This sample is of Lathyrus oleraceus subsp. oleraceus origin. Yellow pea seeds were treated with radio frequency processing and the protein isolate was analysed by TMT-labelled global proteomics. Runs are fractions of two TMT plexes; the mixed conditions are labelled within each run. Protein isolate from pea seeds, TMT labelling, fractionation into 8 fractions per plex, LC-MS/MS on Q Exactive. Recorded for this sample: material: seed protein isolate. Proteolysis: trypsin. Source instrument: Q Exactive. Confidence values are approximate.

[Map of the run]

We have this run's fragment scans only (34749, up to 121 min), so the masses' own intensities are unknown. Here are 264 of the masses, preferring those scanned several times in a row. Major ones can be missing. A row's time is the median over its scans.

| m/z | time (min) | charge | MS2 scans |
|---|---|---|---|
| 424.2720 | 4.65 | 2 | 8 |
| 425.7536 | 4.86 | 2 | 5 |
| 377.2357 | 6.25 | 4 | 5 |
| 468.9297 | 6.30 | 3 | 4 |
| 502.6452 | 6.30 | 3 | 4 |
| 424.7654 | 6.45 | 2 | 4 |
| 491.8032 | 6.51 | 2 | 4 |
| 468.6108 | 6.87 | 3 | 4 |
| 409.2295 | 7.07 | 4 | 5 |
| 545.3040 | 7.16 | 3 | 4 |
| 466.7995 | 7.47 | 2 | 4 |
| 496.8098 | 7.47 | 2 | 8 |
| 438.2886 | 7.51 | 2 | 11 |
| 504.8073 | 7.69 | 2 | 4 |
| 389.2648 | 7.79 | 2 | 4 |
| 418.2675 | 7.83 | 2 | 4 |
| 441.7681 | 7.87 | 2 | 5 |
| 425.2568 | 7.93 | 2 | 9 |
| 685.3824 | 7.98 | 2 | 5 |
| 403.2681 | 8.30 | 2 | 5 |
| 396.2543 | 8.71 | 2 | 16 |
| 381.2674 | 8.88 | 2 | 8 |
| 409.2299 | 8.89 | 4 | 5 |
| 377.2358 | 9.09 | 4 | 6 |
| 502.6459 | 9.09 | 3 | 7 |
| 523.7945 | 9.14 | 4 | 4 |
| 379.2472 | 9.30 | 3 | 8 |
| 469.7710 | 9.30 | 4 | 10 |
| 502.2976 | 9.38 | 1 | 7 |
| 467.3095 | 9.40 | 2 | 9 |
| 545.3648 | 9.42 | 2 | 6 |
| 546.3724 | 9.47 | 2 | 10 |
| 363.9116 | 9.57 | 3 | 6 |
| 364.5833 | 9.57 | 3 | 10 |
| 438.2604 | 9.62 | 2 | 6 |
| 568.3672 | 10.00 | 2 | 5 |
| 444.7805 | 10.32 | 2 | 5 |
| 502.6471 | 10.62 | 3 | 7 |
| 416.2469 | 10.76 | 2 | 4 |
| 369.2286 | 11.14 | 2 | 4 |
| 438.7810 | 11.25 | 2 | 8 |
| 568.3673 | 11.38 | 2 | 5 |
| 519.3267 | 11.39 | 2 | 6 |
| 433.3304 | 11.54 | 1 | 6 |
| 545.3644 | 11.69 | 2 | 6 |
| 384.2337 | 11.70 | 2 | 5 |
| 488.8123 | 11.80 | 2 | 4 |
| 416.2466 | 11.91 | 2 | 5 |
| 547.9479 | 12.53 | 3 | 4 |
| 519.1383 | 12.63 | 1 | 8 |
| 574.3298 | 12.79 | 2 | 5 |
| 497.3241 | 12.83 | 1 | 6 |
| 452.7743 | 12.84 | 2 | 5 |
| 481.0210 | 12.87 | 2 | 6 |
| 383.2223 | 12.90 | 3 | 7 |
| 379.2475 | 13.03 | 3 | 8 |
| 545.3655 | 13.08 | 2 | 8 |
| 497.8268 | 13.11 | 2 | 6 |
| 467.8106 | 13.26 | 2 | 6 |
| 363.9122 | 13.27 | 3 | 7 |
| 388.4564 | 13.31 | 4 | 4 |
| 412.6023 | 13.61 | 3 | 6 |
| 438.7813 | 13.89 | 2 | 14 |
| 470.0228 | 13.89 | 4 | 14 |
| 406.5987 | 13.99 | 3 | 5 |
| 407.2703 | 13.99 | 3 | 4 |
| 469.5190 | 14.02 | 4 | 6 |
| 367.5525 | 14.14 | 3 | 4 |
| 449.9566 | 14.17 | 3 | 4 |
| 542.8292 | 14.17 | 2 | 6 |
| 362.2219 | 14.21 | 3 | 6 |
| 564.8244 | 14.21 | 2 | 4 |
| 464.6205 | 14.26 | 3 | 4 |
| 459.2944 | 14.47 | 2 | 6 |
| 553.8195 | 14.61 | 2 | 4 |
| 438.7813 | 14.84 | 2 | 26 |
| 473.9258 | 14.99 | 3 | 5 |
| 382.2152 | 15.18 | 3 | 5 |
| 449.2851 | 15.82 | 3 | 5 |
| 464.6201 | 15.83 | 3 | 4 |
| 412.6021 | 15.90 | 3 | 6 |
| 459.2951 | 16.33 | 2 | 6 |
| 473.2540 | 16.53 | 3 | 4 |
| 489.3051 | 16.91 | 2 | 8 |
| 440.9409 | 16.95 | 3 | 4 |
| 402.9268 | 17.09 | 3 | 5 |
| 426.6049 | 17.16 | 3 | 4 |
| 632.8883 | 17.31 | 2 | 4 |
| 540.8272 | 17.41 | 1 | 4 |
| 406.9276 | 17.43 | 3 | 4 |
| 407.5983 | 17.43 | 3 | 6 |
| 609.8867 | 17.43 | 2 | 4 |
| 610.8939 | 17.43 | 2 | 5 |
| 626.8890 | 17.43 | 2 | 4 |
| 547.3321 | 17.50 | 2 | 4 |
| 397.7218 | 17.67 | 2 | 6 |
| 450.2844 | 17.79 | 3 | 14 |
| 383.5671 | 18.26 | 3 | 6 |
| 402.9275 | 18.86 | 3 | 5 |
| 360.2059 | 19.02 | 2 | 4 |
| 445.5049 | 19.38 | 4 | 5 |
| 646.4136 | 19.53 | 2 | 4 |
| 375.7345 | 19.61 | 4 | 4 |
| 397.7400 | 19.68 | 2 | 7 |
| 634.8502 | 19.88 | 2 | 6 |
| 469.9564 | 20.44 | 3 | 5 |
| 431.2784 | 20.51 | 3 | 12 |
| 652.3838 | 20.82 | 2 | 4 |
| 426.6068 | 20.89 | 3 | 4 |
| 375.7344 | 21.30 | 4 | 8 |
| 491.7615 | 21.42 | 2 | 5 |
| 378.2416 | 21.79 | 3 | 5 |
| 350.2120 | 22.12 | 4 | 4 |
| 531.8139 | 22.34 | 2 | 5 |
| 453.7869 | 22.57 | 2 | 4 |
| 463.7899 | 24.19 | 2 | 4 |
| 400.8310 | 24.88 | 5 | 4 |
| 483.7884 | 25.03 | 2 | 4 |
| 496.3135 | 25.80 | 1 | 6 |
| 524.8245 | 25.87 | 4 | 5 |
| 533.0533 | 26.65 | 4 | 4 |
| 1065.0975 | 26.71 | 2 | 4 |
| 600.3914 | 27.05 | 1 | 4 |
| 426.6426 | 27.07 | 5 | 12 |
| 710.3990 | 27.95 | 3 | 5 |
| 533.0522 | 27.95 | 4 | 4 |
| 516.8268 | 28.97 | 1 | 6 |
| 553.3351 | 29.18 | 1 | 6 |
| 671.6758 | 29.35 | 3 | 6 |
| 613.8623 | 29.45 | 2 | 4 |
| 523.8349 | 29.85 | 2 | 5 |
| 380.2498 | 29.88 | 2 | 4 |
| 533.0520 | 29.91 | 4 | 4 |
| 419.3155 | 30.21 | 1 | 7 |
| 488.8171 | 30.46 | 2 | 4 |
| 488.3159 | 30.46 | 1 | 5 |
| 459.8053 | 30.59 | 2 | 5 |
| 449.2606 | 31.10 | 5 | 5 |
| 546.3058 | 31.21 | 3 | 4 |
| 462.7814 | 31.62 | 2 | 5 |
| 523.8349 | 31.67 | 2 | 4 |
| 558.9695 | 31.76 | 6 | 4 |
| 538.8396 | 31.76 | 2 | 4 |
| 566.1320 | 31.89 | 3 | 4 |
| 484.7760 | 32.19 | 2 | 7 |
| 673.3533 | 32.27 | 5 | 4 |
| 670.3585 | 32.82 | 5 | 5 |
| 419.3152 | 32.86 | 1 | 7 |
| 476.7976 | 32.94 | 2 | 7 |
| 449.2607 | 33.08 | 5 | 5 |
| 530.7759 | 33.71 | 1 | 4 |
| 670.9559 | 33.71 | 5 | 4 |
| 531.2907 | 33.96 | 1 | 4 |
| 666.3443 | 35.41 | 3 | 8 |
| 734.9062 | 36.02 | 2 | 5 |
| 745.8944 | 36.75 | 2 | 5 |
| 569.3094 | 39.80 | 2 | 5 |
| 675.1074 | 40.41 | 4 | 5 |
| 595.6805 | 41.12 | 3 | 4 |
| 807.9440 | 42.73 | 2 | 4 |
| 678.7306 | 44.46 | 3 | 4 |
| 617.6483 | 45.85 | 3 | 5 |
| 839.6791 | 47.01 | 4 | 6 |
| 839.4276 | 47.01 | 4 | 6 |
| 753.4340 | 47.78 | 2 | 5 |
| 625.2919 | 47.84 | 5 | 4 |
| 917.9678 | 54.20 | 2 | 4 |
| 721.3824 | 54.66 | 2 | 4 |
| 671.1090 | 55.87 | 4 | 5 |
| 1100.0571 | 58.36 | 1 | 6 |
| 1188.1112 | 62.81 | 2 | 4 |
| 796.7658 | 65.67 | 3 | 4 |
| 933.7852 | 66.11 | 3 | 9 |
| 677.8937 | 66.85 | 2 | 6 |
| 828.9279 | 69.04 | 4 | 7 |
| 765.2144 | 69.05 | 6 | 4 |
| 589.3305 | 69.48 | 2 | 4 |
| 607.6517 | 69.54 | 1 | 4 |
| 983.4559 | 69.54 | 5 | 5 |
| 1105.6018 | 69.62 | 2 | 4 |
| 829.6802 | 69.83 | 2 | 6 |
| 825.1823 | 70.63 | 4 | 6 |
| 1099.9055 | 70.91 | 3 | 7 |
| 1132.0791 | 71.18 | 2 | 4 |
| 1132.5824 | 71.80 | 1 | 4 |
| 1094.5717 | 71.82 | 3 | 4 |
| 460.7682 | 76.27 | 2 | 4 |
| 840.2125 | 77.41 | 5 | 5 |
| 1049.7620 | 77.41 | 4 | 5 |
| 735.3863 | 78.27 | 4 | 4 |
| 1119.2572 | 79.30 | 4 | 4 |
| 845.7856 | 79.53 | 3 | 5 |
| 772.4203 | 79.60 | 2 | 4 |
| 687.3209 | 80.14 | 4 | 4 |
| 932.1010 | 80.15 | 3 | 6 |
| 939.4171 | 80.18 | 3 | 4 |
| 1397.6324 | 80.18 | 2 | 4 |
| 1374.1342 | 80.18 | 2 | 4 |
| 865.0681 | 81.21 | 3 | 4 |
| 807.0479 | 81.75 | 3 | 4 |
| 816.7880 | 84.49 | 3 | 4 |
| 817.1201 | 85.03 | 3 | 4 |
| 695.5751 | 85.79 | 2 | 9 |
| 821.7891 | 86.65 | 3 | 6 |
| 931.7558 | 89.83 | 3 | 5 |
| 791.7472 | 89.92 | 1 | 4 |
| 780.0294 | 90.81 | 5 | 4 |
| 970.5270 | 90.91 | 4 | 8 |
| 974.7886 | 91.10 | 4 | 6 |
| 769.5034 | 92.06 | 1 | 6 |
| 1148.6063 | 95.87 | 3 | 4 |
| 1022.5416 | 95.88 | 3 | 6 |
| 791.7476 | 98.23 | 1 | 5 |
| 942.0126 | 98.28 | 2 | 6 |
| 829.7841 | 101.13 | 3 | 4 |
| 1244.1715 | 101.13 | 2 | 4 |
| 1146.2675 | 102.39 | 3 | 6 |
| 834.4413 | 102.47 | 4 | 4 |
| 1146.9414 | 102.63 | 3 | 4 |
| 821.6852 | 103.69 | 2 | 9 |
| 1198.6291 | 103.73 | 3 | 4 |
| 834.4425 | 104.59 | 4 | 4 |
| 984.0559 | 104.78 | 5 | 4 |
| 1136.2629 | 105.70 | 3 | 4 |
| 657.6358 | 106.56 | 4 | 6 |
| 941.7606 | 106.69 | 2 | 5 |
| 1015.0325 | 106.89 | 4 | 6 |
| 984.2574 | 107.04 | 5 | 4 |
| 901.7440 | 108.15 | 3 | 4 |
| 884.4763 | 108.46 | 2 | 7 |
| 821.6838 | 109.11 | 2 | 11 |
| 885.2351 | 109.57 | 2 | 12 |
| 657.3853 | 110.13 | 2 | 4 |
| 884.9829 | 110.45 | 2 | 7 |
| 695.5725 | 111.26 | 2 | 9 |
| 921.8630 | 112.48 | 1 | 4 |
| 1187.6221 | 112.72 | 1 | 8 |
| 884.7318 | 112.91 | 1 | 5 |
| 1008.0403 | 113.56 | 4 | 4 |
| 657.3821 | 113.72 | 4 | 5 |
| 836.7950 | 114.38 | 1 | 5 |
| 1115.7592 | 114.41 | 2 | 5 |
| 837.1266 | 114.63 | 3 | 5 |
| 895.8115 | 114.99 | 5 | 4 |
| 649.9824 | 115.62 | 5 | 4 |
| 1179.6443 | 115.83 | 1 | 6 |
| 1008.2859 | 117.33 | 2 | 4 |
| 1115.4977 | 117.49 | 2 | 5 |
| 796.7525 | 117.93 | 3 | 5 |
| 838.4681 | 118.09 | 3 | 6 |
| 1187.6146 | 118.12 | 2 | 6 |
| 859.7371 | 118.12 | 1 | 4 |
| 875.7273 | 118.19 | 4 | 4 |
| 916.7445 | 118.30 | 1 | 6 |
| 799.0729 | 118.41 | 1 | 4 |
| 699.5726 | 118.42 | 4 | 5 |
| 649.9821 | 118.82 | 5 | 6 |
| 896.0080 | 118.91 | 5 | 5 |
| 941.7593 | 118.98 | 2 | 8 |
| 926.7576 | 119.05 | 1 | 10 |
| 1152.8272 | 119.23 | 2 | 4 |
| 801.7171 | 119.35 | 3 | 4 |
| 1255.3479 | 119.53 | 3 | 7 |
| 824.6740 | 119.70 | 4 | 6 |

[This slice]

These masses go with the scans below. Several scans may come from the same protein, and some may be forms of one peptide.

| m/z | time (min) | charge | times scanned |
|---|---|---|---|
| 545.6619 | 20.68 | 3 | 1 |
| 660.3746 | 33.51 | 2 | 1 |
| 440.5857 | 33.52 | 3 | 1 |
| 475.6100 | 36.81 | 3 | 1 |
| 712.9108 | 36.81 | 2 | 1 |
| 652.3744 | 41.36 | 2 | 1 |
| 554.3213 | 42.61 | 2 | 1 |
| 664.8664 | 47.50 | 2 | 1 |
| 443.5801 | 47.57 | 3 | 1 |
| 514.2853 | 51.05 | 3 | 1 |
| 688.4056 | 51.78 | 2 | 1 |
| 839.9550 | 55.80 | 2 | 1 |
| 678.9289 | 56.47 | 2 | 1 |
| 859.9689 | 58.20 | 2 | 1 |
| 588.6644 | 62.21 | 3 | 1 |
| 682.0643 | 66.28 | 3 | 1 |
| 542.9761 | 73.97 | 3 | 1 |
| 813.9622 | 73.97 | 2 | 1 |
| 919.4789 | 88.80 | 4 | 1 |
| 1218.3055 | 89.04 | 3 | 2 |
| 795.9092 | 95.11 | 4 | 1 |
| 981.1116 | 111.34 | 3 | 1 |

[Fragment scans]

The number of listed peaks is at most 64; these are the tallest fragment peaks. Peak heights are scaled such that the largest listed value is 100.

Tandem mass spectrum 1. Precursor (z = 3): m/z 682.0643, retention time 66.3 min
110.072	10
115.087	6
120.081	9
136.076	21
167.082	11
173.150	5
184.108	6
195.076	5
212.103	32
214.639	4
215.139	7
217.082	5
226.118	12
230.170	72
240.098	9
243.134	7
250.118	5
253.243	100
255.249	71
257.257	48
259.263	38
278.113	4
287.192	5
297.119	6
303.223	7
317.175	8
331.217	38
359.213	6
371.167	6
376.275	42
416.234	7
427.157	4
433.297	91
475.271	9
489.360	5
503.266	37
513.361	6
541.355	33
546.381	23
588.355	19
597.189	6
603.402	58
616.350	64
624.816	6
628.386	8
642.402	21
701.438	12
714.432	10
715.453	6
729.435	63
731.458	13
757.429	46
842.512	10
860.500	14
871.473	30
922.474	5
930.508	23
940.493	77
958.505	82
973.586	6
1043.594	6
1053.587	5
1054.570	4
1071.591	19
Peak annotations: 376.28: y(1) +K[+229.1629] | 433.30: y(2) +G | 546.38: y(3) +L | 603.40: y(4) +G | 731.46: y(5) +Q | 860.50: y(6) +E | 973.59: y(7) +I | 331.22: b(1) +[+229.1629]-T | 541.36: b(3) +PL | 642.40: b(4) +T | 757.43: b(5) +D | 871.47: b(6) +N | 958.51: b(7) +S | 1071.59: b(8) +I | 714.43: y(5)-NH3 | 940.49: b(7)-H2O | 1054.57: b(8)-NH3 | 303.22: a(1) | 513.36: a(3) | 729.44: a(5) | 930.51: a(7) | 1043.59: a(8) | 215.14: int LT | 217.08: int TD | 243.13: int IE | 230.17: cleaved tag
Assignment: [+229.1629]-TPLTDNSIIEQGLGK[+229.1629] 99%
From: 60S ribosomal protein L7-4 (KIW84_076895, A0A9D4VZF6)

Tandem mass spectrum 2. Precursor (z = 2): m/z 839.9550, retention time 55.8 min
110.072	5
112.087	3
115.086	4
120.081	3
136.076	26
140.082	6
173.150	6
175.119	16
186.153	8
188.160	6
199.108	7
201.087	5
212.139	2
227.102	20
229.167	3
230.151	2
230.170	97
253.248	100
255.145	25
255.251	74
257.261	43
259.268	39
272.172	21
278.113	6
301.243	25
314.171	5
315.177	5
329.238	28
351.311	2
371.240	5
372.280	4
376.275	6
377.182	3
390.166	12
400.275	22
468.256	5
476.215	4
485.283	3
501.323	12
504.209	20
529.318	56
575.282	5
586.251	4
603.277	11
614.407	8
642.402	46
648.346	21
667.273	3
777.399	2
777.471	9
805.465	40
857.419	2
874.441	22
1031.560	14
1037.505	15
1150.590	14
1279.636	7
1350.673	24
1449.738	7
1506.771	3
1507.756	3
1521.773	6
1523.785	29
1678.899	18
Peak annotations: 175.12: y(1) +R | 272.17: y(2) +P | 371.24: y(3) +V | 485.28: y(4) +N | 648.35: y(5) +Y | 874.44: y(7) +PE | 1037.51: y(8) +Y | 1150.59: y(9) +L | 1279.64: y(10) +E | 1350.67: y(11) +A | 329.24: b(1) +[+229.1629]-V | 400.28: b(2) +A | 529.32: b(3) +E | 642.40: b(4) +L | 805.47: b(5) +Y | 1031.56: b(7) +PE | 255.15: y(2)-NH3 | 468.26: y(4)-NH3 | 857.42: y(7)-NH3 | 301.24: a(1) | 372.28: a(2) | 501.32: a(3) | 614.41: a(4) | 777.47: a(5) | 1678.90: parent | 199.11: int PE-CO | 201.09: int AE | 227.10: int PE | 278.11: int YN | 314.17: int AEL | 377.18: int YNV | 390.17: int YPE | 504.21: int PEYN | 603.28: int PEYNV | 112.09: imm(R-NH3) | 136.08: imm(Y) | 230.17: cleaved tag
Assignment: [+229.1629]-VAELYPEYNVPR 99%
From: NAD-dependent epimerase/dehydratase domain-containing protein (KIW84_063590, A0A9D4W9Y0)

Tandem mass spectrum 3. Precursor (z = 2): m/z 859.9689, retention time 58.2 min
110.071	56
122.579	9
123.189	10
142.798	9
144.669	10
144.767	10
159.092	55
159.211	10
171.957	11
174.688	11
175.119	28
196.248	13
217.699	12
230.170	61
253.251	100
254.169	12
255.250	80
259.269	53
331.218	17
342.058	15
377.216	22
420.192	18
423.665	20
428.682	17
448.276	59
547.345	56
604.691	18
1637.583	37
Peak annotations: no assignments
Assignment: no reliable match

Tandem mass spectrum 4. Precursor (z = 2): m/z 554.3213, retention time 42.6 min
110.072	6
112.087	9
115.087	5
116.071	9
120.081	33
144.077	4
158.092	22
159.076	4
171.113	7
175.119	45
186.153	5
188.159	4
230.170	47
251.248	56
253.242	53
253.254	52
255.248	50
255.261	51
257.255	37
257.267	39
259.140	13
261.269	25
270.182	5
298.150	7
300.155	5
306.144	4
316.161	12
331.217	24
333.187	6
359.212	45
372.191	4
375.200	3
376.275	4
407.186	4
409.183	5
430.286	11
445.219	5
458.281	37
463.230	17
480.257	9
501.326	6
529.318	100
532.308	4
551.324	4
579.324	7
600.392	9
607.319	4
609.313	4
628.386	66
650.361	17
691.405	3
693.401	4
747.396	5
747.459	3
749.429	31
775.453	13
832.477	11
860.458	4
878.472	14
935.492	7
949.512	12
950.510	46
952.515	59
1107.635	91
Peak annotations: 175.12: y(1) +R | 333.19: y(3) +GT | 480.26: y(4) +F | 579.32: y(5) +V | 650.36: y(6) +A | 749.43: y(7) +V | 359.21: b(1) +[+229.1629]-E | 458.28: b(2) +V | 529.32: b(3) +A | 628.39: b(4) +V | 775.45: b(5) +F | 832.48: b(6) +G | 158.09: y(1)-NH3 | 259.14: y(2)-NH3 | 316.16: y(3)-NH3 | 463.23: y(4)-NH3 | 331.22: a(1) | 430.29: a(2) | 501.33: a(3) | 600.39: a(4) | 747.46: a(5) | 1107.64: parent | 159.08: int GT | 171.11: int VA | 270.18: int VAV | 306.14: int FGT | 375.20: int AVFG | 112.09: imm(R-NH3) | 120.08: imm(F) | 230.17: cleaved tag
Assignment: [+229.1629]-EVAVFGTR 99%
From: Glyceraldehyde-3-phosphate dehydrogenase (KIW84_052836, A0A9D4WR48)

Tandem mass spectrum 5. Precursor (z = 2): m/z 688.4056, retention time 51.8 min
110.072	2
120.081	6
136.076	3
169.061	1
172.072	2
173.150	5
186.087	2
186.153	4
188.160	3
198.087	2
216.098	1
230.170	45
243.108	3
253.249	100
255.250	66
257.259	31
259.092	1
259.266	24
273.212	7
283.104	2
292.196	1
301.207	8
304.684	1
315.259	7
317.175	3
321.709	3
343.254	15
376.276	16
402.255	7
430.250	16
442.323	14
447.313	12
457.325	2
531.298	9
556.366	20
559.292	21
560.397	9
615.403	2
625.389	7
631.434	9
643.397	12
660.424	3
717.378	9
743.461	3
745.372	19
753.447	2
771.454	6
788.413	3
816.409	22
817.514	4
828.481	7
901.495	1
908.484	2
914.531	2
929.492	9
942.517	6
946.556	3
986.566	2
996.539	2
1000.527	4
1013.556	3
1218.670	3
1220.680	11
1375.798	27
Peak annotations: 376.28: y(1) +K[+229.1629] | 447.31: y(2) +A | 560.40: y(3) +L | 631.43: y(4) +A | 817.51: y(5) +W | 946.56: y(6) +E | 301.21: b(1) +[+229.1629]-A | 430.25: b(2) +E | 559.29: b(3) +E | 745.37: b(4) +W | 816.41: b(5) +A | 929.49: b(6) +L | 1000.53: b(7) +A | 273.21: a(1) | 402.26: a(2) | 531.30: a(3) | 717.38: a(4) | 788.41: a(5) | 901.50: a(6) | 1375.80: parent | 230.17: cleaved tag
Assignment: [+229.1629]-AEEWALAK[+229.1629] 99%
From: 60S ribosomal protein L7-4 (KIW84_076895, A0A9D4VZF6)

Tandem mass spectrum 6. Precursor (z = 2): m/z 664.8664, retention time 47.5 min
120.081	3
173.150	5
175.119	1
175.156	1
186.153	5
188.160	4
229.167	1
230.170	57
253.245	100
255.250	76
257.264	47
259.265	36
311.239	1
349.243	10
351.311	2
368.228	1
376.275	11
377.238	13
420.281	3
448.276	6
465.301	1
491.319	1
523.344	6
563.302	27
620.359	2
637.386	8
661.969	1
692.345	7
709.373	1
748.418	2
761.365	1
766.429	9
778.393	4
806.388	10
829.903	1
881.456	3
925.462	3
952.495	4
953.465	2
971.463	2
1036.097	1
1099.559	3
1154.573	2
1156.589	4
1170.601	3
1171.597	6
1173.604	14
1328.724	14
Peak annotations: 376.28: y(1) +K[+229.1629] | 523.34: y(2) +F | 637.39: y(3) +N | 766.43: y(4) +E | 881.46: y(5) +D | 952.50: y(6) +A | 377.24: b(1) +[+229.1629]-F | 448.28: b(2) +A | 563.30: b(3) +D | 692.35: b(4) +E | 806.39: b(5) +N | 953.47: b(6) +F | 620.36: y(3)-NH3 | 748.42: y(4)-H2O | 349.24: a(1) | 420.28: a(2) | 778.39: a(5) | 925.46: a(6) | 1328.72: parent | 120.08: imm(F) | 230.17: cleaved tag
Assignment: [+229.1629]-FADENFK[+229.1629] 99%
From: Peptidyl-prolyl cis-trans isomerase (KIW84_054515, A0A9D4WVJ0)

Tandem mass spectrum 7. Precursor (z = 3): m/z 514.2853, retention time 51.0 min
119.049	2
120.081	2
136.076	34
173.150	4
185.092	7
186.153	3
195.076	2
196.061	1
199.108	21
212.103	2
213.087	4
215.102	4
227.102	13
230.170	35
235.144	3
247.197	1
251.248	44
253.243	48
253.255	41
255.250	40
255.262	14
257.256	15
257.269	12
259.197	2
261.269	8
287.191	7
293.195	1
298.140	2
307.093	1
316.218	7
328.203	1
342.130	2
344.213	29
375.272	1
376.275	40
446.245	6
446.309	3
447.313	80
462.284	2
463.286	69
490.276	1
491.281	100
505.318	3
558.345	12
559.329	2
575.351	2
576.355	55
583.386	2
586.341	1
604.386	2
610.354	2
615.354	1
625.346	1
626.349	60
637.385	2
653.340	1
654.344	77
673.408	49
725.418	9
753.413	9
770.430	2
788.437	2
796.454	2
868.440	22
Peak annotations: 376.28: y(1) +K[+229.1629] | 447.31: y(2) +A | 576.36: y(3) +E | 673.41: y(4) +P | 788.44: y(5) +D | 287.19: b(1) +[+229.1629]-G | 344.21: b(2) +G | 491.28: b(3) +F | 654.34: b(4) +Y | 753.41: b(5) +V | 868.44: b(6) +D | 558.35: y(3)-H2O | 559.33: y(3)-NH3 | 328.20: y(4)-H2O(2+) | 770.43: y(5)-H2O | 259.20: a(1) | 316.22: a(2) | 463.29: a(3) | 626.35: a(4) | 725.42: a(5) | 185.09: int DP-CO | 199.11: int PE-CO | 213.09: int DP | 215.10: int VD | 227.10: int PE | 298.14: int PEA | 342.13: int DPE | 120.08: imm(F) | 136.08: imm(Y) | 230.17: cleaved tag
Assignment: [+229.1629]-GGFYVDPEAK[+229.1629] 99%
From: 60S ribosomal protein L7-4 (KIW84_076895, A0A9D4VZF6)

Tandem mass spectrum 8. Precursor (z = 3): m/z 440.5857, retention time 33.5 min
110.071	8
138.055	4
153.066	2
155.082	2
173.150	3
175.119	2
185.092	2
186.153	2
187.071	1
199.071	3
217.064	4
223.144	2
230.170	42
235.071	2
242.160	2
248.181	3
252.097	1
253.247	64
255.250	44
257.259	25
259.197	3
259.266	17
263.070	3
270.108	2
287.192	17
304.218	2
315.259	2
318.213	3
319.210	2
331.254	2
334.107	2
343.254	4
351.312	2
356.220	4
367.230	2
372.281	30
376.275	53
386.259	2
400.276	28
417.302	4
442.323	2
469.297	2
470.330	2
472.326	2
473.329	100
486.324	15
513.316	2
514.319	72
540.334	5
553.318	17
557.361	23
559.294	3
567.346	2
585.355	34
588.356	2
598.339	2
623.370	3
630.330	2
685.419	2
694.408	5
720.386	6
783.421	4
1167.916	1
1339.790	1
Peak annotations: 376.28: y(1) +K[+229.1629] | 473.33: y(2) +P | 588.36: y(3) +D | 287.19: b(1) +[+229.1629]-G | 400.28: b(2) +I | 514.32: b(3) +N | 585.36: b(4) +A | 567.35: b(4)-H2O | 783.42: b(6)-CH4SO | 259.20: a(1) | 372.28: a(2) | 486.32: a(3) | 557.36: a(4) | 263.07: int M[+15.9949]D | 334.11: int AM[+15.9949]D | 230.17: cleaved tag
Assignment: [+229.1629]-GINAM[+15.9949]DPK[+229.1629] 99%
From: 60S ribosomal protein L7-4 (KIW84_076895, A0A9D4VZF6)

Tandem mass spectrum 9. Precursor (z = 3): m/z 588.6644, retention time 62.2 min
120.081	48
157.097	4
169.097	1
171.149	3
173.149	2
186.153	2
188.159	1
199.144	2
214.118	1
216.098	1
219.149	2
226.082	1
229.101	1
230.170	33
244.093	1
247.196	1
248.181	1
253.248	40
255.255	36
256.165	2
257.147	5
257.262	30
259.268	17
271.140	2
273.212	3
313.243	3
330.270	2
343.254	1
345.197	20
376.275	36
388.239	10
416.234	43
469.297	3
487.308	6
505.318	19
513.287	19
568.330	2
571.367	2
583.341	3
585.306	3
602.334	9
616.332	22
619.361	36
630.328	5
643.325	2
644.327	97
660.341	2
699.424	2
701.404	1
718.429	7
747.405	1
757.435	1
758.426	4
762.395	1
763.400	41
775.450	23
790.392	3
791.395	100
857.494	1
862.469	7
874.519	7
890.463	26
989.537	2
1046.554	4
Peak annotations: 376.28: y(1) +K[+229.1629] | 505.32: y(2) +E | 619.36: y(3) +N | 718.43: y(4) +V | 775.45: y(5) +G | 874.52: y(6) +V | 345.20: b(1) +[+229.1629]-D | 416.23: b(2) +A | 513.29: b(3) +P | 644.33: b(4) +M | 791.40: b(5) +F | 890.46: b(6) +V | 989.54: b(7) +V | 1046.55: b(8) +G | 487.31: y(2)-H2O | 602.33: y(3)-NH3 | 701.40: y(4)-NH3 | 757.44: y(5)-H2O | 758.43: y(5)-NH3 | 857.49: y(6)-NH3 | 388.24: a(2) | 616.33: a(4) | 763.40: a(5) | 862.47: a(6) | 157.10: int VG | 169.10: int AP | 171.15: int VV-CO | 199.14: int VV | 214.12: int VN | 216.10: int NE-CO | 226.08: int NE-H2O | 229.10: int PM | 244.09: int NE | 256.17: int VVG | 271.14: int GVN | 120.08: imm(F) | 230.17: cleaved tag
Assignment: [+229.1629]-DAPMFVVGVNEK[+229.1629] 99%
From: Glyceraldehyde-3-phosphate dehydrogenase (KIW84_052836, A0A9D4WR48)

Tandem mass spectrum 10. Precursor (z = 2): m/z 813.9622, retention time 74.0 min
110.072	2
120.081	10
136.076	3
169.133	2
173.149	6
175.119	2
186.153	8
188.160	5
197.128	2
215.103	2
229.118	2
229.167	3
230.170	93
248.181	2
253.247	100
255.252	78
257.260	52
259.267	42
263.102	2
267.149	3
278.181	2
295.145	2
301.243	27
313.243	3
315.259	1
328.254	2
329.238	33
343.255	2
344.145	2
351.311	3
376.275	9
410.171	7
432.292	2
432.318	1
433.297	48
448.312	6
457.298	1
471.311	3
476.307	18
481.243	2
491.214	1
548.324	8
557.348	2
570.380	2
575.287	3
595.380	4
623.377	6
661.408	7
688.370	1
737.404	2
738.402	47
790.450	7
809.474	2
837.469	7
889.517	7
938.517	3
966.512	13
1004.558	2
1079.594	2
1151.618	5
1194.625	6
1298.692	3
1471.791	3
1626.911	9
Peak annotations: 376.28: y(1) +K[+229.1629] | 433.30: y(2) +G | 548.32: y(3) +D | 661.41: y(4) +I | 790.45: y(5) +E | 889.52: y(6) +V | 1151.62: y(8) +FD | 1298.69: y(9) +F | 329.24: b(1) +[+229.1629]-V | 476.31: b(2) +F | 623.38: b(3) +F | 738.40: b(4) +D | 837.47: b(5) +V | 966.51: b(6) +E | 1079.59: b(7) +I | 1194.63: b(8) +D | 301.24: a(1) | 448.31: a(2) | 595.38: a(3) | 809.47: a(5) | 938.52: a(6) | 1626.91: parent | 344.15: int DVE | 410.17: int FFD | 491.21: int FDVE | 120.08: imm(F) | 230.17: cleaved tag
Assignment: [+229.1629]-VFFDVEIDGK[+229.1629] 99%
From: Peptidyl-prolyl cis-trans isomerase (KIW84_054515, A0A9D4WVJ0)

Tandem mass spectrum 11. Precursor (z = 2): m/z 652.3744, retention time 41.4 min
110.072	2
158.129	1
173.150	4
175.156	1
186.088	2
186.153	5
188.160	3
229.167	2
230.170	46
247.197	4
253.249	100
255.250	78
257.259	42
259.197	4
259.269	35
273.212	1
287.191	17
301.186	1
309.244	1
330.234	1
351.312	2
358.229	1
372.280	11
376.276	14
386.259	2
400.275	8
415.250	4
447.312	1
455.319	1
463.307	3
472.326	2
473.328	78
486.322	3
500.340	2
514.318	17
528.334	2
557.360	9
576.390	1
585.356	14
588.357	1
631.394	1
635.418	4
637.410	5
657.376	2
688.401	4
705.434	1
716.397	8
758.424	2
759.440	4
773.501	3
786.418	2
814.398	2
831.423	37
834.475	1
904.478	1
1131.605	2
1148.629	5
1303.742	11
Compared with scan 8, this peptide measures about 16.00 Da lighter. Shared peaks include scan 8's b(1), b(2), b(3), b(4), y(1), y(2) and y(3).
Peak annotations: 376.28: y(1) +K[+229.1629] | 473.33: y(2) +P | 588.36: y(3) +D | 904.48: y(6) +NAM | 287.19: b(1) +[+229.1629]-G | 400.28: b(2) +I | 514.32: b(3) +N | 585.36: b(4) +A | 716.40: b(5) +M | 831.42: b(6) +D | 455.32: y(2)-H2O | 814.40: b(6)-NH3 | 259.20: a(1) | 372.28: a(2) | 486.32: a(3) | 557.36: a(4) | 688.40: a(5) | 1303.74: parent | 230.17: cleaved tag
Assignment: [+229.1629]-GINAMDPK[+229.1629] 99%
From: 60S ribosomal protein L7-4 (KIW84_076895, A0A9D4VZF6)

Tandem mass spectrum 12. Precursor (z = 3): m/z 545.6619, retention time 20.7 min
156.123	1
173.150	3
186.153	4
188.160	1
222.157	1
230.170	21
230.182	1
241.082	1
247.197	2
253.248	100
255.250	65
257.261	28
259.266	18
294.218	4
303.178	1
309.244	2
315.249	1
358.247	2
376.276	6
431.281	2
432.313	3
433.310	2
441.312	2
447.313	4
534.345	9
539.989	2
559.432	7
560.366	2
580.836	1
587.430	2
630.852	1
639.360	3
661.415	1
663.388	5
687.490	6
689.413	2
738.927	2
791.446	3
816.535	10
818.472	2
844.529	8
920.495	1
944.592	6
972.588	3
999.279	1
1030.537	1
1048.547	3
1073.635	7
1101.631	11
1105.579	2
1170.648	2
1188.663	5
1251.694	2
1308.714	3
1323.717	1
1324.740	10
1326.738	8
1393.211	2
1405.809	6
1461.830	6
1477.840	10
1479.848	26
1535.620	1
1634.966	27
Peak annotations: 376.28: y(1) +K[+229.1629] | 447.31: y(2) +A | 534.35: y(3) +S | 663.39: y(4) +E | 791.45: y(5) +Q | 920.50: y(6) +E | 1048.55: y(7) +Q | 587.43: b(1) +[+229.1629]-K[+229.1629] | 294.22: b(1)(2+) | 358.25: b(2)(2+) +Q | 844.53: b(3) +E | 972.59: b(4) +Q | 1101.63: b(5) +E | 1188.66: b(6) +S | 1030.54: y(7)-H2O | 1170.65: b(6)-H2O | 559.43: a(1) | 687.49: a(2) | 816.54: a(3) | 944.59: a(4) | 1073.64: a(5) | 539.99: parent-NH3(3+) | 1634.97: parent | 230.17: cleaved tag
Assignment: [+229.1629]-K[+229.1629]QEQESAK[+229.1629] 99%
From: a variant or close relative of 60S ribosomal protein L7-4 (KIW84_076895, A0A9D4VZF6)

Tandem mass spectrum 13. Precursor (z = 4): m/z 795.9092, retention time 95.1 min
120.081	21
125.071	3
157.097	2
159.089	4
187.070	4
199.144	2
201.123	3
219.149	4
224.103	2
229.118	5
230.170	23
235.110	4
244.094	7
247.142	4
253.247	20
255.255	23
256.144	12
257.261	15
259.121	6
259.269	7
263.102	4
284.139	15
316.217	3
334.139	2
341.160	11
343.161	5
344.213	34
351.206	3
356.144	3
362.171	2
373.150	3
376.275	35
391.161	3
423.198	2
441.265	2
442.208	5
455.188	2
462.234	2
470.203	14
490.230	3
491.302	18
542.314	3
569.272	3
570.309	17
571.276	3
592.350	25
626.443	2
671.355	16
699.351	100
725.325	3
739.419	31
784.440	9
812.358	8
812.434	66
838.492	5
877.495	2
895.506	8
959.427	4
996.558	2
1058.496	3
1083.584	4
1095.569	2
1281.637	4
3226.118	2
Peak annotations: 376.28: y(1) +K[+229.1629] | 491.30: y(2) +D | 592.35: y(3) +T | 739.42: y(4) +F | 838.49: y(5) +V | 895.51: y(6) +G | 996.56: y(7) +T | 1083.58: y(8) +S | 344.21: b(1) +[+229.1629]-N | 441.27: b(2) +P | 570.31: b(3) +E | 699.35: b(4) +E | 812.43: b(5) +I | 1095.57: b(7) +PW | 1281.64: b(9) +GE | 877.50: y(6)-H2O | 316.22: a(1) | 542.31: a(3) | 671.36: a(4) | 784.44: a(5) | 157.10: int VG | 187.07: int GE | 199.14: int VV | 201.12: int EV-CO | 219.15: int FV-CO | 229.12: int EV | 235.11: int DF-CO | 244.09: int GAD | 247.14: int FV | 256.14: int PW-CO | 263.10: int DF | 284.14: int PW | 334.14: int ADF | 341.16: int PWG | 343.16: int GEVG | 356.14: int PEE | 362.17: int DFV | 373.15: int WGE | 391.16: int GADF | 470.20: int PWGE | 569.27: int PWGEV | 120.08: imm(F) | 230.17: cleaved tag
Assignment: [+229.1629]-NPEEIPWGEVGADFVVESTGVFTDK[+229.1629] 99%
From: Glyceraldehyde-3-phosphate dehydrogenase (KIW84_052836, A0A9D4WR48)

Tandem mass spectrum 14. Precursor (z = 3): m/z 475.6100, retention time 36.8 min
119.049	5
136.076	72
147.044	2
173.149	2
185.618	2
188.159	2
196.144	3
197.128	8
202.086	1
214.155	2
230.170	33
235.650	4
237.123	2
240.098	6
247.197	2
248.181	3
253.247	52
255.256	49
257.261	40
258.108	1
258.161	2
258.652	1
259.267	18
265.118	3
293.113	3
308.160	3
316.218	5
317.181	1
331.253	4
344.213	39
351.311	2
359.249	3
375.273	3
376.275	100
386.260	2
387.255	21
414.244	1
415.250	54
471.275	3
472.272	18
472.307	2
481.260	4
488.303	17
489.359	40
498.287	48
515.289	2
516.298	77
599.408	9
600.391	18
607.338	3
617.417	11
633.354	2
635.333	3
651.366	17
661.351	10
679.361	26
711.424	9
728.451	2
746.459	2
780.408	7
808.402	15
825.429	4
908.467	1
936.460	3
Peak annotations: 376.28: y(1) +K[+229.1629] | 489.36: y(2) +I | 617.42: y(3) +Q | 746.46: y(4) +E | 344.21: b(1) +[+229.1629]-N | 415.25: b(2) +A | 516.30: b(3) +T | 679.36: b(4) +Y | 808.40: b(5) +E | 936.46: b(6) +Q | 359.25: y(1)-NH3 | 599.41: y(3)-H2O | 600.39: y(3)-NH3 | 728.45: y(4)-H2O | 498.29: b(3)-H2O | 661.35: b(4)-H2O | 316.22: a(1) | 387.26: a(2) | 488.30: a(3) | 651.37: a(4) | 780.41: a(5) | 908.47: a(6) | 237.12: int TY-CO | 240.10: int EQ-H2O | 258.11: int EQ | 265.12: int TY | 293.11: int YE | 136.08: imm(Y) | 230.17: cleaved tag
Assignment: [+229.1629]-NATYEQIK[+229.1629] 99%
From: Glyceraldehyde-3-phosphate dehydrogenase (KIW84_052836, A0A9D4WR48)

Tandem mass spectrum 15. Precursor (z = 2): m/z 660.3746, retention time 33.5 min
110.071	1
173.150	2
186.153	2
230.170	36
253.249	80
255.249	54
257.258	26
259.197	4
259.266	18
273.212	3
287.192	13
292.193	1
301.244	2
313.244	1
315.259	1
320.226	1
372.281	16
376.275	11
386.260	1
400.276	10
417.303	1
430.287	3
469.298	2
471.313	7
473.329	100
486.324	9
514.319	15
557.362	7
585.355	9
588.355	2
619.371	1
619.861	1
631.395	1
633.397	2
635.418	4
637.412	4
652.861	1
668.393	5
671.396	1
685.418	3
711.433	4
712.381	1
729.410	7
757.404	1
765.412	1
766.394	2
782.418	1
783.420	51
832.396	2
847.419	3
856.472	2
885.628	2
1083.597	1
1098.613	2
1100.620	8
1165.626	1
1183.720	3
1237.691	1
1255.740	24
Same neutral mass as scan 8, in a different charge state and at about the same time. Recurring here: that scan's b(1), b(2), b(3), b(4), y(1), y(2) and y(3).
Peak annotations: 376.28: y(1) +K[+229.1629] | 473.33: y(2) +P | 588.36: y(3) +D | 287.19: b(1) +[+229.1629]-G | 400.28: b(2) +I | 514.32: b(3) +N | 585.36: b(4) +A | 847.42: b(6) +M[+15.9949]D | 671.40: y(4)-CH4SO | 856.47: y(6)-CH4SO | 668.39: b(5)-CH4SO | 783.42: b(6)-CH4SO | 259.20: a(1) | 372.28: a(2) | 486.32: a(3) | 557.36: a(4) | 230.17: cleaved tag
Assignment: [+229.1629]-GINAM[+15.9949]DPK[+229.1629] 99%
From: 60S ribosomal protein L7-4 (KIW84_076895, A0A9D4VZF6)

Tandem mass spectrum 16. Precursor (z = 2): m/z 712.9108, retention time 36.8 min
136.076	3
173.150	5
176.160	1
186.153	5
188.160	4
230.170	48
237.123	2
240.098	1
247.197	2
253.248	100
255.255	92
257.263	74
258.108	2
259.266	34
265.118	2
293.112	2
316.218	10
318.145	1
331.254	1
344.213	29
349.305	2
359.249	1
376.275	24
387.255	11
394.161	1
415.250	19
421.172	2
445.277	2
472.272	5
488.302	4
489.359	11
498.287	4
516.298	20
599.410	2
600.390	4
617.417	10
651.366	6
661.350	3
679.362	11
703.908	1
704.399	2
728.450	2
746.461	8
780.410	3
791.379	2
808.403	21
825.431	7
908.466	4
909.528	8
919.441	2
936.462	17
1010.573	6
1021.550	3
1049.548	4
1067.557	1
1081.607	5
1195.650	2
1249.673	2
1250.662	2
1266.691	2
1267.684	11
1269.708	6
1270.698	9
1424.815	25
Same neutral mass as scan 14, at another charge and at about the same time. The peaks in common include scan 14's b(3), b(4), b(5), b(6), y(1), y(2), y(3) and y(4).
Peak annotations: 376.28: y(1) +K[+229.1629] | 489.36: y(2) +I | 617.42: y(3) +Q | 746.46: y(4) +E | 909.53: y(5) +Y | 1010.57: y(6) +T | 1081.61: y(7) +A | 344.21: b(1) +[+229.1629]-N | 415.25: b(2) +A | 516.30: b(3) +T | 679.36: b(4) +Y | 808.40: b(5) +E | 936.46: b(6) +Q | 1049.55: b(7) +I | 359.25: y(1)-NH3 | 599.41: y(3)-H2O | 600.39: y(3)-NH3 | 728.45: y(4)-H2O | 498.29: b(3)-H2O | 661.35: b(4)-H2O | 791.38: b(5)-NH3 | 919.44: b(6)-NH3 | 316.22: a(1) | 387.26: a(2) | 488.30: a(3) | 651.37: a(4) | 780.41: a(5) | 908.47: a(6) | 1021.55: a(7) | 703.91: parent-H2O(2+) | 704.40: parent-NH3(2+) | 1424.82: parent | 394.16: int TYE | 421.17: int YEQ | 136.08: imm(Y) | 230.17: cleaved tag
Assignment: [+229.1629]-NATYEQIK[+229.1629] 99%
From: Glyceraldehyde-3-phosphate dehydrogenase (KIW84_052836, A0A9D4WR48)

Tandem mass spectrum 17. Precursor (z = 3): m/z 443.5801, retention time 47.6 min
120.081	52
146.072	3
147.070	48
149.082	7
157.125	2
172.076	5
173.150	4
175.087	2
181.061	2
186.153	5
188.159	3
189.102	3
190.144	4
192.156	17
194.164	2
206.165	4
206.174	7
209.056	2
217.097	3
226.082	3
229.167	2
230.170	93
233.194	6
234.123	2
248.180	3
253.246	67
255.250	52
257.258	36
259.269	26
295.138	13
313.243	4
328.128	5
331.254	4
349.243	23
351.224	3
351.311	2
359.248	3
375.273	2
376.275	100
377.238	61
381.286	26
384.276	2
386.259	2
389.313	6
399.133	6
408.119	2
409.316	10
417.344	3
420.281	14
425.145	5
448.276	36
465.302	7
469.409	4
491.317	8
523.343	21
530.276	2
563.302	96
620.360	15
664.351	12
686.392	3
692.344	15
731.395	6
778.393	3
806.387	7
The same neutral mass as scan 6, at another charge and at about the same time. Shared peaks include scan 6's b(1), b(2), b(3), b(4), b(5), y(1) and y(2).
Peak annotations: 376.28: y(1) +K[+229.1629] | 523.34: y(2) +F | 377.24: b(1) +[+229.1629]-F | 448.28: b(2) +A | 563.30: b(3) +D | 692.34: b(4) +E | 806.39: b(5) +N | 359.25: y(1)-NH3 | 620.36: y(3)-NH3 | 349.24: a(1) | 420.28: a(2) | 664.35: a(4) | 778.39: a(5) | 120.08: imm(F) | 230.17: cleaved tag
Assignment: [+229.1629]-FADENFK[+229.1629] 99%
From: Peptidyl-prolyl cis-trans isomerase (KIW84_054515, A0A9D4WVJ0)

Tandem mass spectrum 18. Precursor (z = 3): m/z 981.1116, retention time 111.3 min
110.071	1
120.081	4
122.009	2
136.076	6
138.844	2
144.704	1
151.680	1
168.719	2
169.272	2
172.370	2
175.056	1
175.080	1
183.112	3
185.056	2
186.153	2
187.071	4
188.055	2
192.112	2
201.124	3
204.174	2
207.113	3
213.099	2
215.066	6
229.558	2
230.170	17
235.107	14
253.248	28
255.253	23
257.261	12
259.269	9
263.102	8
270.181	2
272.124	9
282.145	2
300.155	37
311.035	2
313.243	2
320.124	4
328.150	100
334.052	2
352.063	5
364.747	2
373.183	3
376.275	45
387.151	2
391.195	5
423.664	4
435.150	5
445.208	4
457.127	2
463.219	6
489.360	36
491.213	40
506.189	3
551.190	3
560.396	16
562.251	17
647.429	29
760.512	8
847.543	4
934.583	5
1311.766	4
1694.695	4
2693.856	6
Peak annotations: 376.28: y(1) +K[+229.1629] | 489.36: y(2) +L | 560.40: y(3) +A | 647.43: y(4) +S | 760.51: y(5) +L | 847.54: y(6) +S | 934.58: y(7) +S | 215.07: b(2) +[+42.0106]-GD | 328.15: b(3) +L | 491.21: b(4) +Y | 562.25: b(5) +A | 187.07: a(2) | 300.16: a(3) | 463.22: a(4) | 183.11: int SL-H2O | 201.12: int SL | 207.11: int YA-CO | 235.11: int YA | 263.10: int DF | 270.18: int GVI | 272.12: int DGV | 320.12: int FDG | 334.05: int C[+45.9877]DS-H2O | 352.06: int C[+45.9877]DS | 435.15: int DFDG | 120.08: imm(F) | 136.08: imm(Y) | 230.17: cleaved tag
Assignment: [+42.0106]-GDLYALDFDGVIC[+45.9877]DSC[+45.9877]GESSLSALK[+229.1629] 90%
From: HAD-like domain-containing protein (KIW84_033594, A0A9D5B041)

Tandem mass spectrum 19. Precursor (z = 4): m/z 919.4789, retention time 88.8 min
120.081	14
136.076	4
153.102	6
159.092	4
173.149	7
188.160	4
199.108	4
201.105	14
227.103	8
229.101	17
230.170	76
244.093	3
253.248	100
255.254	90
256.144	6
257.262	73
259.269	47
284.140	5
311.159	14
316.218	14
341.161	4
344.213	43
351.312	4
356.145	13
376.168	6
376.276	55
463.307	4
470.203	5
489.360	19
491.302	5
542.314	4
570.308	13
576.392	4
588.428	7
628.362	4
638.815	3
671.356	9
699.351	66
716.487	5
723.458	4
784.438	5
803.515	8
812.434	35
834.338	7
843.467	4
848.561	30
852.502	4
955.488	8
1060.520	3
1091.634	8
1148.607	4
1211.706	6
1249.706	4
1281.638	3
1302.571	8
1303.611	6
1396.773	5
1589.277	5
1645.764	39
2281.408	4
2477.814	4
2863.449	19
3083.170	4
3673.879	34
Peak annotations: 376.28: y(1) +K[+229.1629] | 491.30: y(2) +D | 848.56: y(3) +K[+229.1629] | 1211.71: y(6) +FTD | 2863.45: y(22) | 344.21: b(1) +[+229.1629]-N | 570.31: b(3) +PE | 699.35: b(4) +E | 812.43: b(5) +I | 1303.61: b(9) | 1645.76: b(13) | 316.22: a(1) | 542.31: a(3) | 671.36: a(4) | 784.44: a(5) | 244.09: int GAD | 341.16: int PWG | 356.15: int PEE | 120.08: imm(F) | 159.09: imm(W) | 230.17: cleaved tag
Assignment: [+229.1629]-NPEEIPWGEVGADFVVESTGVFTDK[+229.1629]DK[+229.1629] and a sodium ion in place of a proton (+21.982 Da), position not fixed by the fragments 40% or another sequence or form 60%
From: Glyceraldehyde-3-phosphate dehydrogenase (KIW84_052836, A0A9D4WR48), if the peptide is right

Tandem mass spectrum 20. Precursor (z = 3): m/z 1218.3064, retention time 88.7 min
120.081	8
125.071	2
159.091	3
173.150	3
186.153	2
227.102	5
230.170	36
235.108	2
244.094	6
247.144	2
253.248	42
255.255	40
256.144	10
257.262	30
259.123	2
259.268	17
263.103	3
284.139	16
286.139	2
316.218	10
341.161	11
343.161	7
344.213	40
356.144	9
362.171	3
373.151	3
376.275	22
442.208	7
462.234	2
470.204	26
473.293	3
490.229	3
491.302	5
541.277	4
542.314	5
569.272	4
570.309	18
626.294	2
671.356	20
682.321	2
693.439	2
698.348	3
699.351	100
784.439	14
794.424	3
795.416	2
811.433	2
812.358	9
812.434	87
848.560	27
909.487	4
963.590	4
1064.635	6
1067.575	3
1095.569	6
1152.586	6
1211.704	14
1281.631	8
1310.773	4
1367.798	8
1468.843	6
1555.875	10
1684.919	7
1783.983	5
Relative to scan 13, this peptide measures about 472.29 Da heavier. The peaks in common include that scan's b(1), b(3), b(4), b(5), b(7), b(9), y(1) and y(2). Moved by the same mass: scan 13's y(3) to 1064.64 (y(5) here), y(4) to 1211.70 (y(6) here), y(5) to 1310.77 (y(7) here), y(6) to 1367.80 (y(8) here), y(7) to 1468.84 (y(9) here).
Peak annotations: 376.28: y(1) +K[+229.1629] | 491.30: y(2) +D | 848.56: y(3) +K[+229.1629] | 963.59: y(4) +D | 1064.64: y(5) +T | 1211.70: y(6) +F | 1310.77: y(7) +V | 1367.80: y(8) +G | 1468.84: y(9) +T | 1555.88: y(10) +S | 1684.92: y(11) +E | 1783.98: y(12) +V | 344.21: b(1) +[+229.1629]-N | 570.31: b(3) +PE | 699.35: b(4) +E | 812.43: b(5) +I | 909.49: b(6) +P | 1095.57: b(7) +W | 1152.59: b(8) +G | 1281.63: b(9) +E | 473.29: y(2)-H2O | 682.32: b(4)-NH3 | 794.42: b(5)-H2O | 795.42: b(5)-NH3 | 316.22: a(1) | 542.31: a(3) | 671.36: a(4) | 784.44: a(5) | 1067.58: a(7) | 227.10: int PE | 235.11: int DF-CO | 244.09: int GAD | 247.14: int FV | 256.14: int PW-CO | 263.10: int DF | 284.14: int PW | 286.14: int GEV | 341.16: int PWG | 343.16: int GEVG | 356.14: int PEE | 362.17: int DFV | 373.15: int WGE | 470.20: int PWGE | 569.27: int PWGEV | 626.29: int PWGEVG | 120.08: imm(F) | 159.09: imm(W) | 230.17: cleaved tag
Assignment: [+229.1629]-NPEEIPWGEVGADFVVESTGVFTDK[+229.1629]DK[+229.1629] 99%
From: Glyceraldehyde-3-phosphate dehydrogenase (KIW84_052836, A0A9D4WR48)

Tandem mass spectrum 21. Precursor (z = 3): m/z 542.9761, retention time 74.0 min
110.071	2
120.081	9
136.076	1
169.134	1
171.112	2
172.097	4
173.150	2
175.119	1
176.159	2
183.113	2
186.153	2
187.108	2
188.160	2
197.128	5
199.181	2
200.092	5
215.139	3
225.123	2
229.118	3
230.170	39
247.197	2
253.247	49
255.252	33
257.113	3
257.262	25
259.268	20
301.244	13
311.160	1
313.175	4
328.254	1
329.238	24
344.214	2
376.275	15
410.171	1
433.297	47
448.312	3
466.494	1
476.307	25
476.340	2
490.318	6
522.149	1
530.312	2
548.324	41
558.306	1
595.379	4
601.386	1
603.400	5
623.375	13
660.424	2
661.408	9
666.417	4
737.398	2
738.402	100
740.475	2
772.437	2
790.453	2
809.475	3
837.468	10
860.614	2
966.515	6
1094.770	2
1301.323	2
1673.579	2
Same neutral mass as scan 10, at another charge and at about the same time. Shared peaks include scan 10's b(4), b(5), b(6), y(1), y(2), y(3), y(4) and y(5).
Peak annotations: 376.28: y(1) +K[+229.1629] | 433.30: y(2) +G | 548.32: y(3) +D | 661.41: y(4) +I | 790.45: y(5) +E | 329.24: b(1) +[+229.1629]-V | 476.31: b(2) +F | 623.38: b(3) +F | 738.40: b(4) +D | 837.47: b(5) +V | 966.52: b(6) +E | 530.31: y(3)-H2O | 772.44: y(5)-H2O | 301.24: a(1) | 448.31: a(2) | 595.38: a(3) | 809.48: a(5) | 229.12: int VE | 410.17: int FFD | 120.08: imm(F) | 230.17: cleaved tag
Assignment: [+229.1629]-VFFDVEIDGK[+229.1629] 99%
From: Peptidyl-prolyl cis-trans isomerase (KIW84_054515, A0A9D4WVJ0)

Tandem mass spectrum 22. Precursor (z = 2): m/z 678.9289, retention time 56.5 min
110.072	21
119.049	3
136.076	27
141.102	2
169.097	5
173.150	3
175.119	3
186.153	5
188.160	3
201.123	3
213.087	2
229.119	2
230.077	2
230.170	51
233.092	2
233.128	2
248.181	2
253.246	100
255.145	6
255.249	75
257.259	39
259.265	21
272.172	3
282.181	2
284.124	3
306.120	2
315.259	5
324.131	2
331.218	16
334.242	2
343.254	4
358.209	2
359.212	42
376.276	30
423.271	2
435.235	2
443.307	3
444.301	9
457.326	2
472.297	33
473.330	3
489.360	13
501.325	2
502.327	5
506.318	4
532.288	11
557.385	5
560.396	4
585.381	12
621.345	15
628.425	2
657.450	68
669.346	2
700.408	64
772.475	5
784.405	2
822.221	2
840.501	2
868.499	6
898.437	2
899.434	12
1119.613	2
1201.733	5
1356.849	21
Peak annotations: 376.28: y(1) +K[+229.1629] | 489.36: y(2) +I | 560.40: y(3) +A | 657.45: y(4) +P | 772.48: y(5) +D | 359.21: b(1) +[+229.1629]-E | 472.30: b(2) +L | 585.38: b(3) +L | 700.41: b(4) +D | 868.50: b(6) +PA | 331.22: a(1) | 444.30: a(2) | 557.39: a(3) | 840.50: a(6) | 1356.85: parent | 282.18: int PAI | 284.12: int DPA | 230.17: cleaved tag
Assignment: [+229.1629]-ELLDPAIK[+229.1629] 95%
From: NAD-dependent epimerase/dehydratase domain-containing protein (KIW84_063590, A0A9D4W9Y0)

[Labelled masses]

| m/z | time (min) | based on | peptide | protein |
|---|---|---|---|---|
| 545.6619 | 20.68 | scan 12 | [+229.1629]-K[+229.1629]QEQESAK[+229.1629] | a variant or close relative of 60S ribosomal protein L7-4 (A0A9D4VZF6) |
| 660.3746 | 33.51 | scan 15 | [+229.1629]-GINAM[+15.9949]DPK[+229.1629] | 60S ribosomal protein L7-4 (A0A9D4VZF6) |
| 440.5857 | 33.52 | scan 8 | [+229.1629]-GINAM[+15.9949]DPK[+229.1629] | 60S ribosomal protein L7-4 (A0A9D4VZF6) |
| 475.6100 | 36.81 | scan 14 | [+229.1629]-NATYEQIK[+229.1629] | Glyceraldehyde-3-phosphate dehydrogenase (A0A9D4WR48) |
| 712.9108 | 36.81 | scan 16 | [+229.1629]-NATYEQIK[+229.1629] | Glyceraldehyde-3-phosphate dehydrogenase (A0A9D4WR48) |
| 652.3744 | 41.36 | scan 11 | [+229.1629]-GINAMDPK[+229.1629] | 60S ribosomal protein L7-4 (A0A9D4VZF6) |
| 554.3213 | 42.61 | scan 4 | [+229.1629]-EVAVFGTR | Glyceraldehyde-3-phosphate dehydrogenase (A0A9D4WR48) |
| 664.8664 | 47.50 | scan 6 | [+229.1629]-FADENFK[+229.1629] | Peptidyl-prolyl cis-trans isomerase (A0A9D4WVJ0) |
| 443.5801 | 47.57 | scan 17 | [+229.1629]-FADENFK[+229.1629] | Peptidyl-prolyl cis-trans isomerase (A0A9D4WVJ0) |
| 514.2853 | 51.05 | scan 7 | [+229.1629]-GGFYVDPEAK[+229.1629] | 60S ribosomal protein L7-4 (A0A9D4VZF6) |
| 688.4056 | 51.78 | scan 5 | [+229.1629]-AEEWALAK[+229.1629] | 60S ribosomal protein L7-4 (A0A9D4VZF6) |
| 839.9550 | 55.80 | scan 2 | [+229.1629]-VAELYPEYNVPR | NAD-dependent epimerase/dehydratase domain-containing protein (A0A9D4W9Y0) |
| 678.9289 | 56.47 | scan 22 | [+229.1629]-ELLDPAIK[+229.1629] | NAD-dependent epimerase/dehydratase domain-containing protein (A0A9D4W9Y0) |
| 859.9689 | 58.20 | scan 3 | unknown | - |
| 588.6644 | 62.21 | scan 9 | [+229.1629]-DAPMFVVGVNEK[+229.1629] | Glyceraldehyde-3-phosphate dehydrogenase (A0A9D4WR48) |
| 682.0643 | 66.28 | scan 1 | [+229.1629]-TPLTDNSIIEQGLGK[+229.1629] | 60S ribosomal protein L7-4 (A0A9D4VZF6) |
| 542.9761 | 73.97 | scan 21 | [+229.1629]-VFFDVEIDGK[+229.1629] | Peptidyl-prolyl cis-trans isomerase (A0A9D4WVJ0) |
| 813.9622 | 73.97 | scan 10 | [+229.1629]-VFFDVEIDGK[+229.1629] | Peptidyl-prolyl cis-trans isomerase (A0A9D4WVJ0) |
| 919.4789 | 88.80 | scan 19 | [+229.1629]-NPEEIPWGEVGADFVVESTGVFTDK[+229.1629]DK[+229.1629] plus a sodium ion in place of a proton (+21.982 Da), site not determined (only a guess) | Glyceraldehyde-3-phosphate dehydrogenase (A0A9D4WR48), if the peptide is right |
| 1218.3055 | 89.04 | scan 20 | [+229.1629]-NPEEIPWGEVGADFVVESTGVFTDK[+229.1629]DK[+229.1629] | Glyceraldehyde-3-phosphate dehydrogenase (A0A9D4WR48) |
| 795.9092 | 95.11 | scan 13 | [+229.1629]-NPEEIPWGEVGADFVVESTGVFTDK[+229.1629] | Glyceraldehyde-3-phosphate dehydrogenase (A0A9D4WR48) |
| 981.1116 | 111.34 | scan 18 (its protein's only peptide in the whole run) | [+42.0106]-GDLYALDFDGVIC[+45.9877]DSC[+45.9877]GESSLSALK[+229.1629] | HAD-like domain-containing protein (A0A9D5B041) (rests on one peptide) |

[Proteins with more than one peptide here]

- Scans 1, 5, 7, 8, 11, 12 and 15: 5 peptides of 60S ribosomal protein L7-4 (KIW84_076895, A0A9D4VZF6) or of its close relatives.
- Scans 2 and 22: 2 peptides of NAD-dependent epimerase/dehydratase domain-containing protein (KIW84_063590, A0A9D4W9Y0). These scans cover residues 118-125 and 284-295 of its 342 residues.
- Scans 4, 9, 13, 14, 16 and 20: 5 peptides of Glyceraldehyde-3-phosphate dehydrogenase (KIW84_052836, A0A9D4WR48). These scans cover residues 78-112, 132-143 and 257-264 of its 340 residues. Scan 19 may belong here too.
- Scans 6, 10, 17 and 21: 2 peptides of Peptidyl-prolyl cis-trans isomerase (KIW84_054515, A0A9D4WVJ0). These scans cover residues 60-69 and 144-150 of its 227 residues.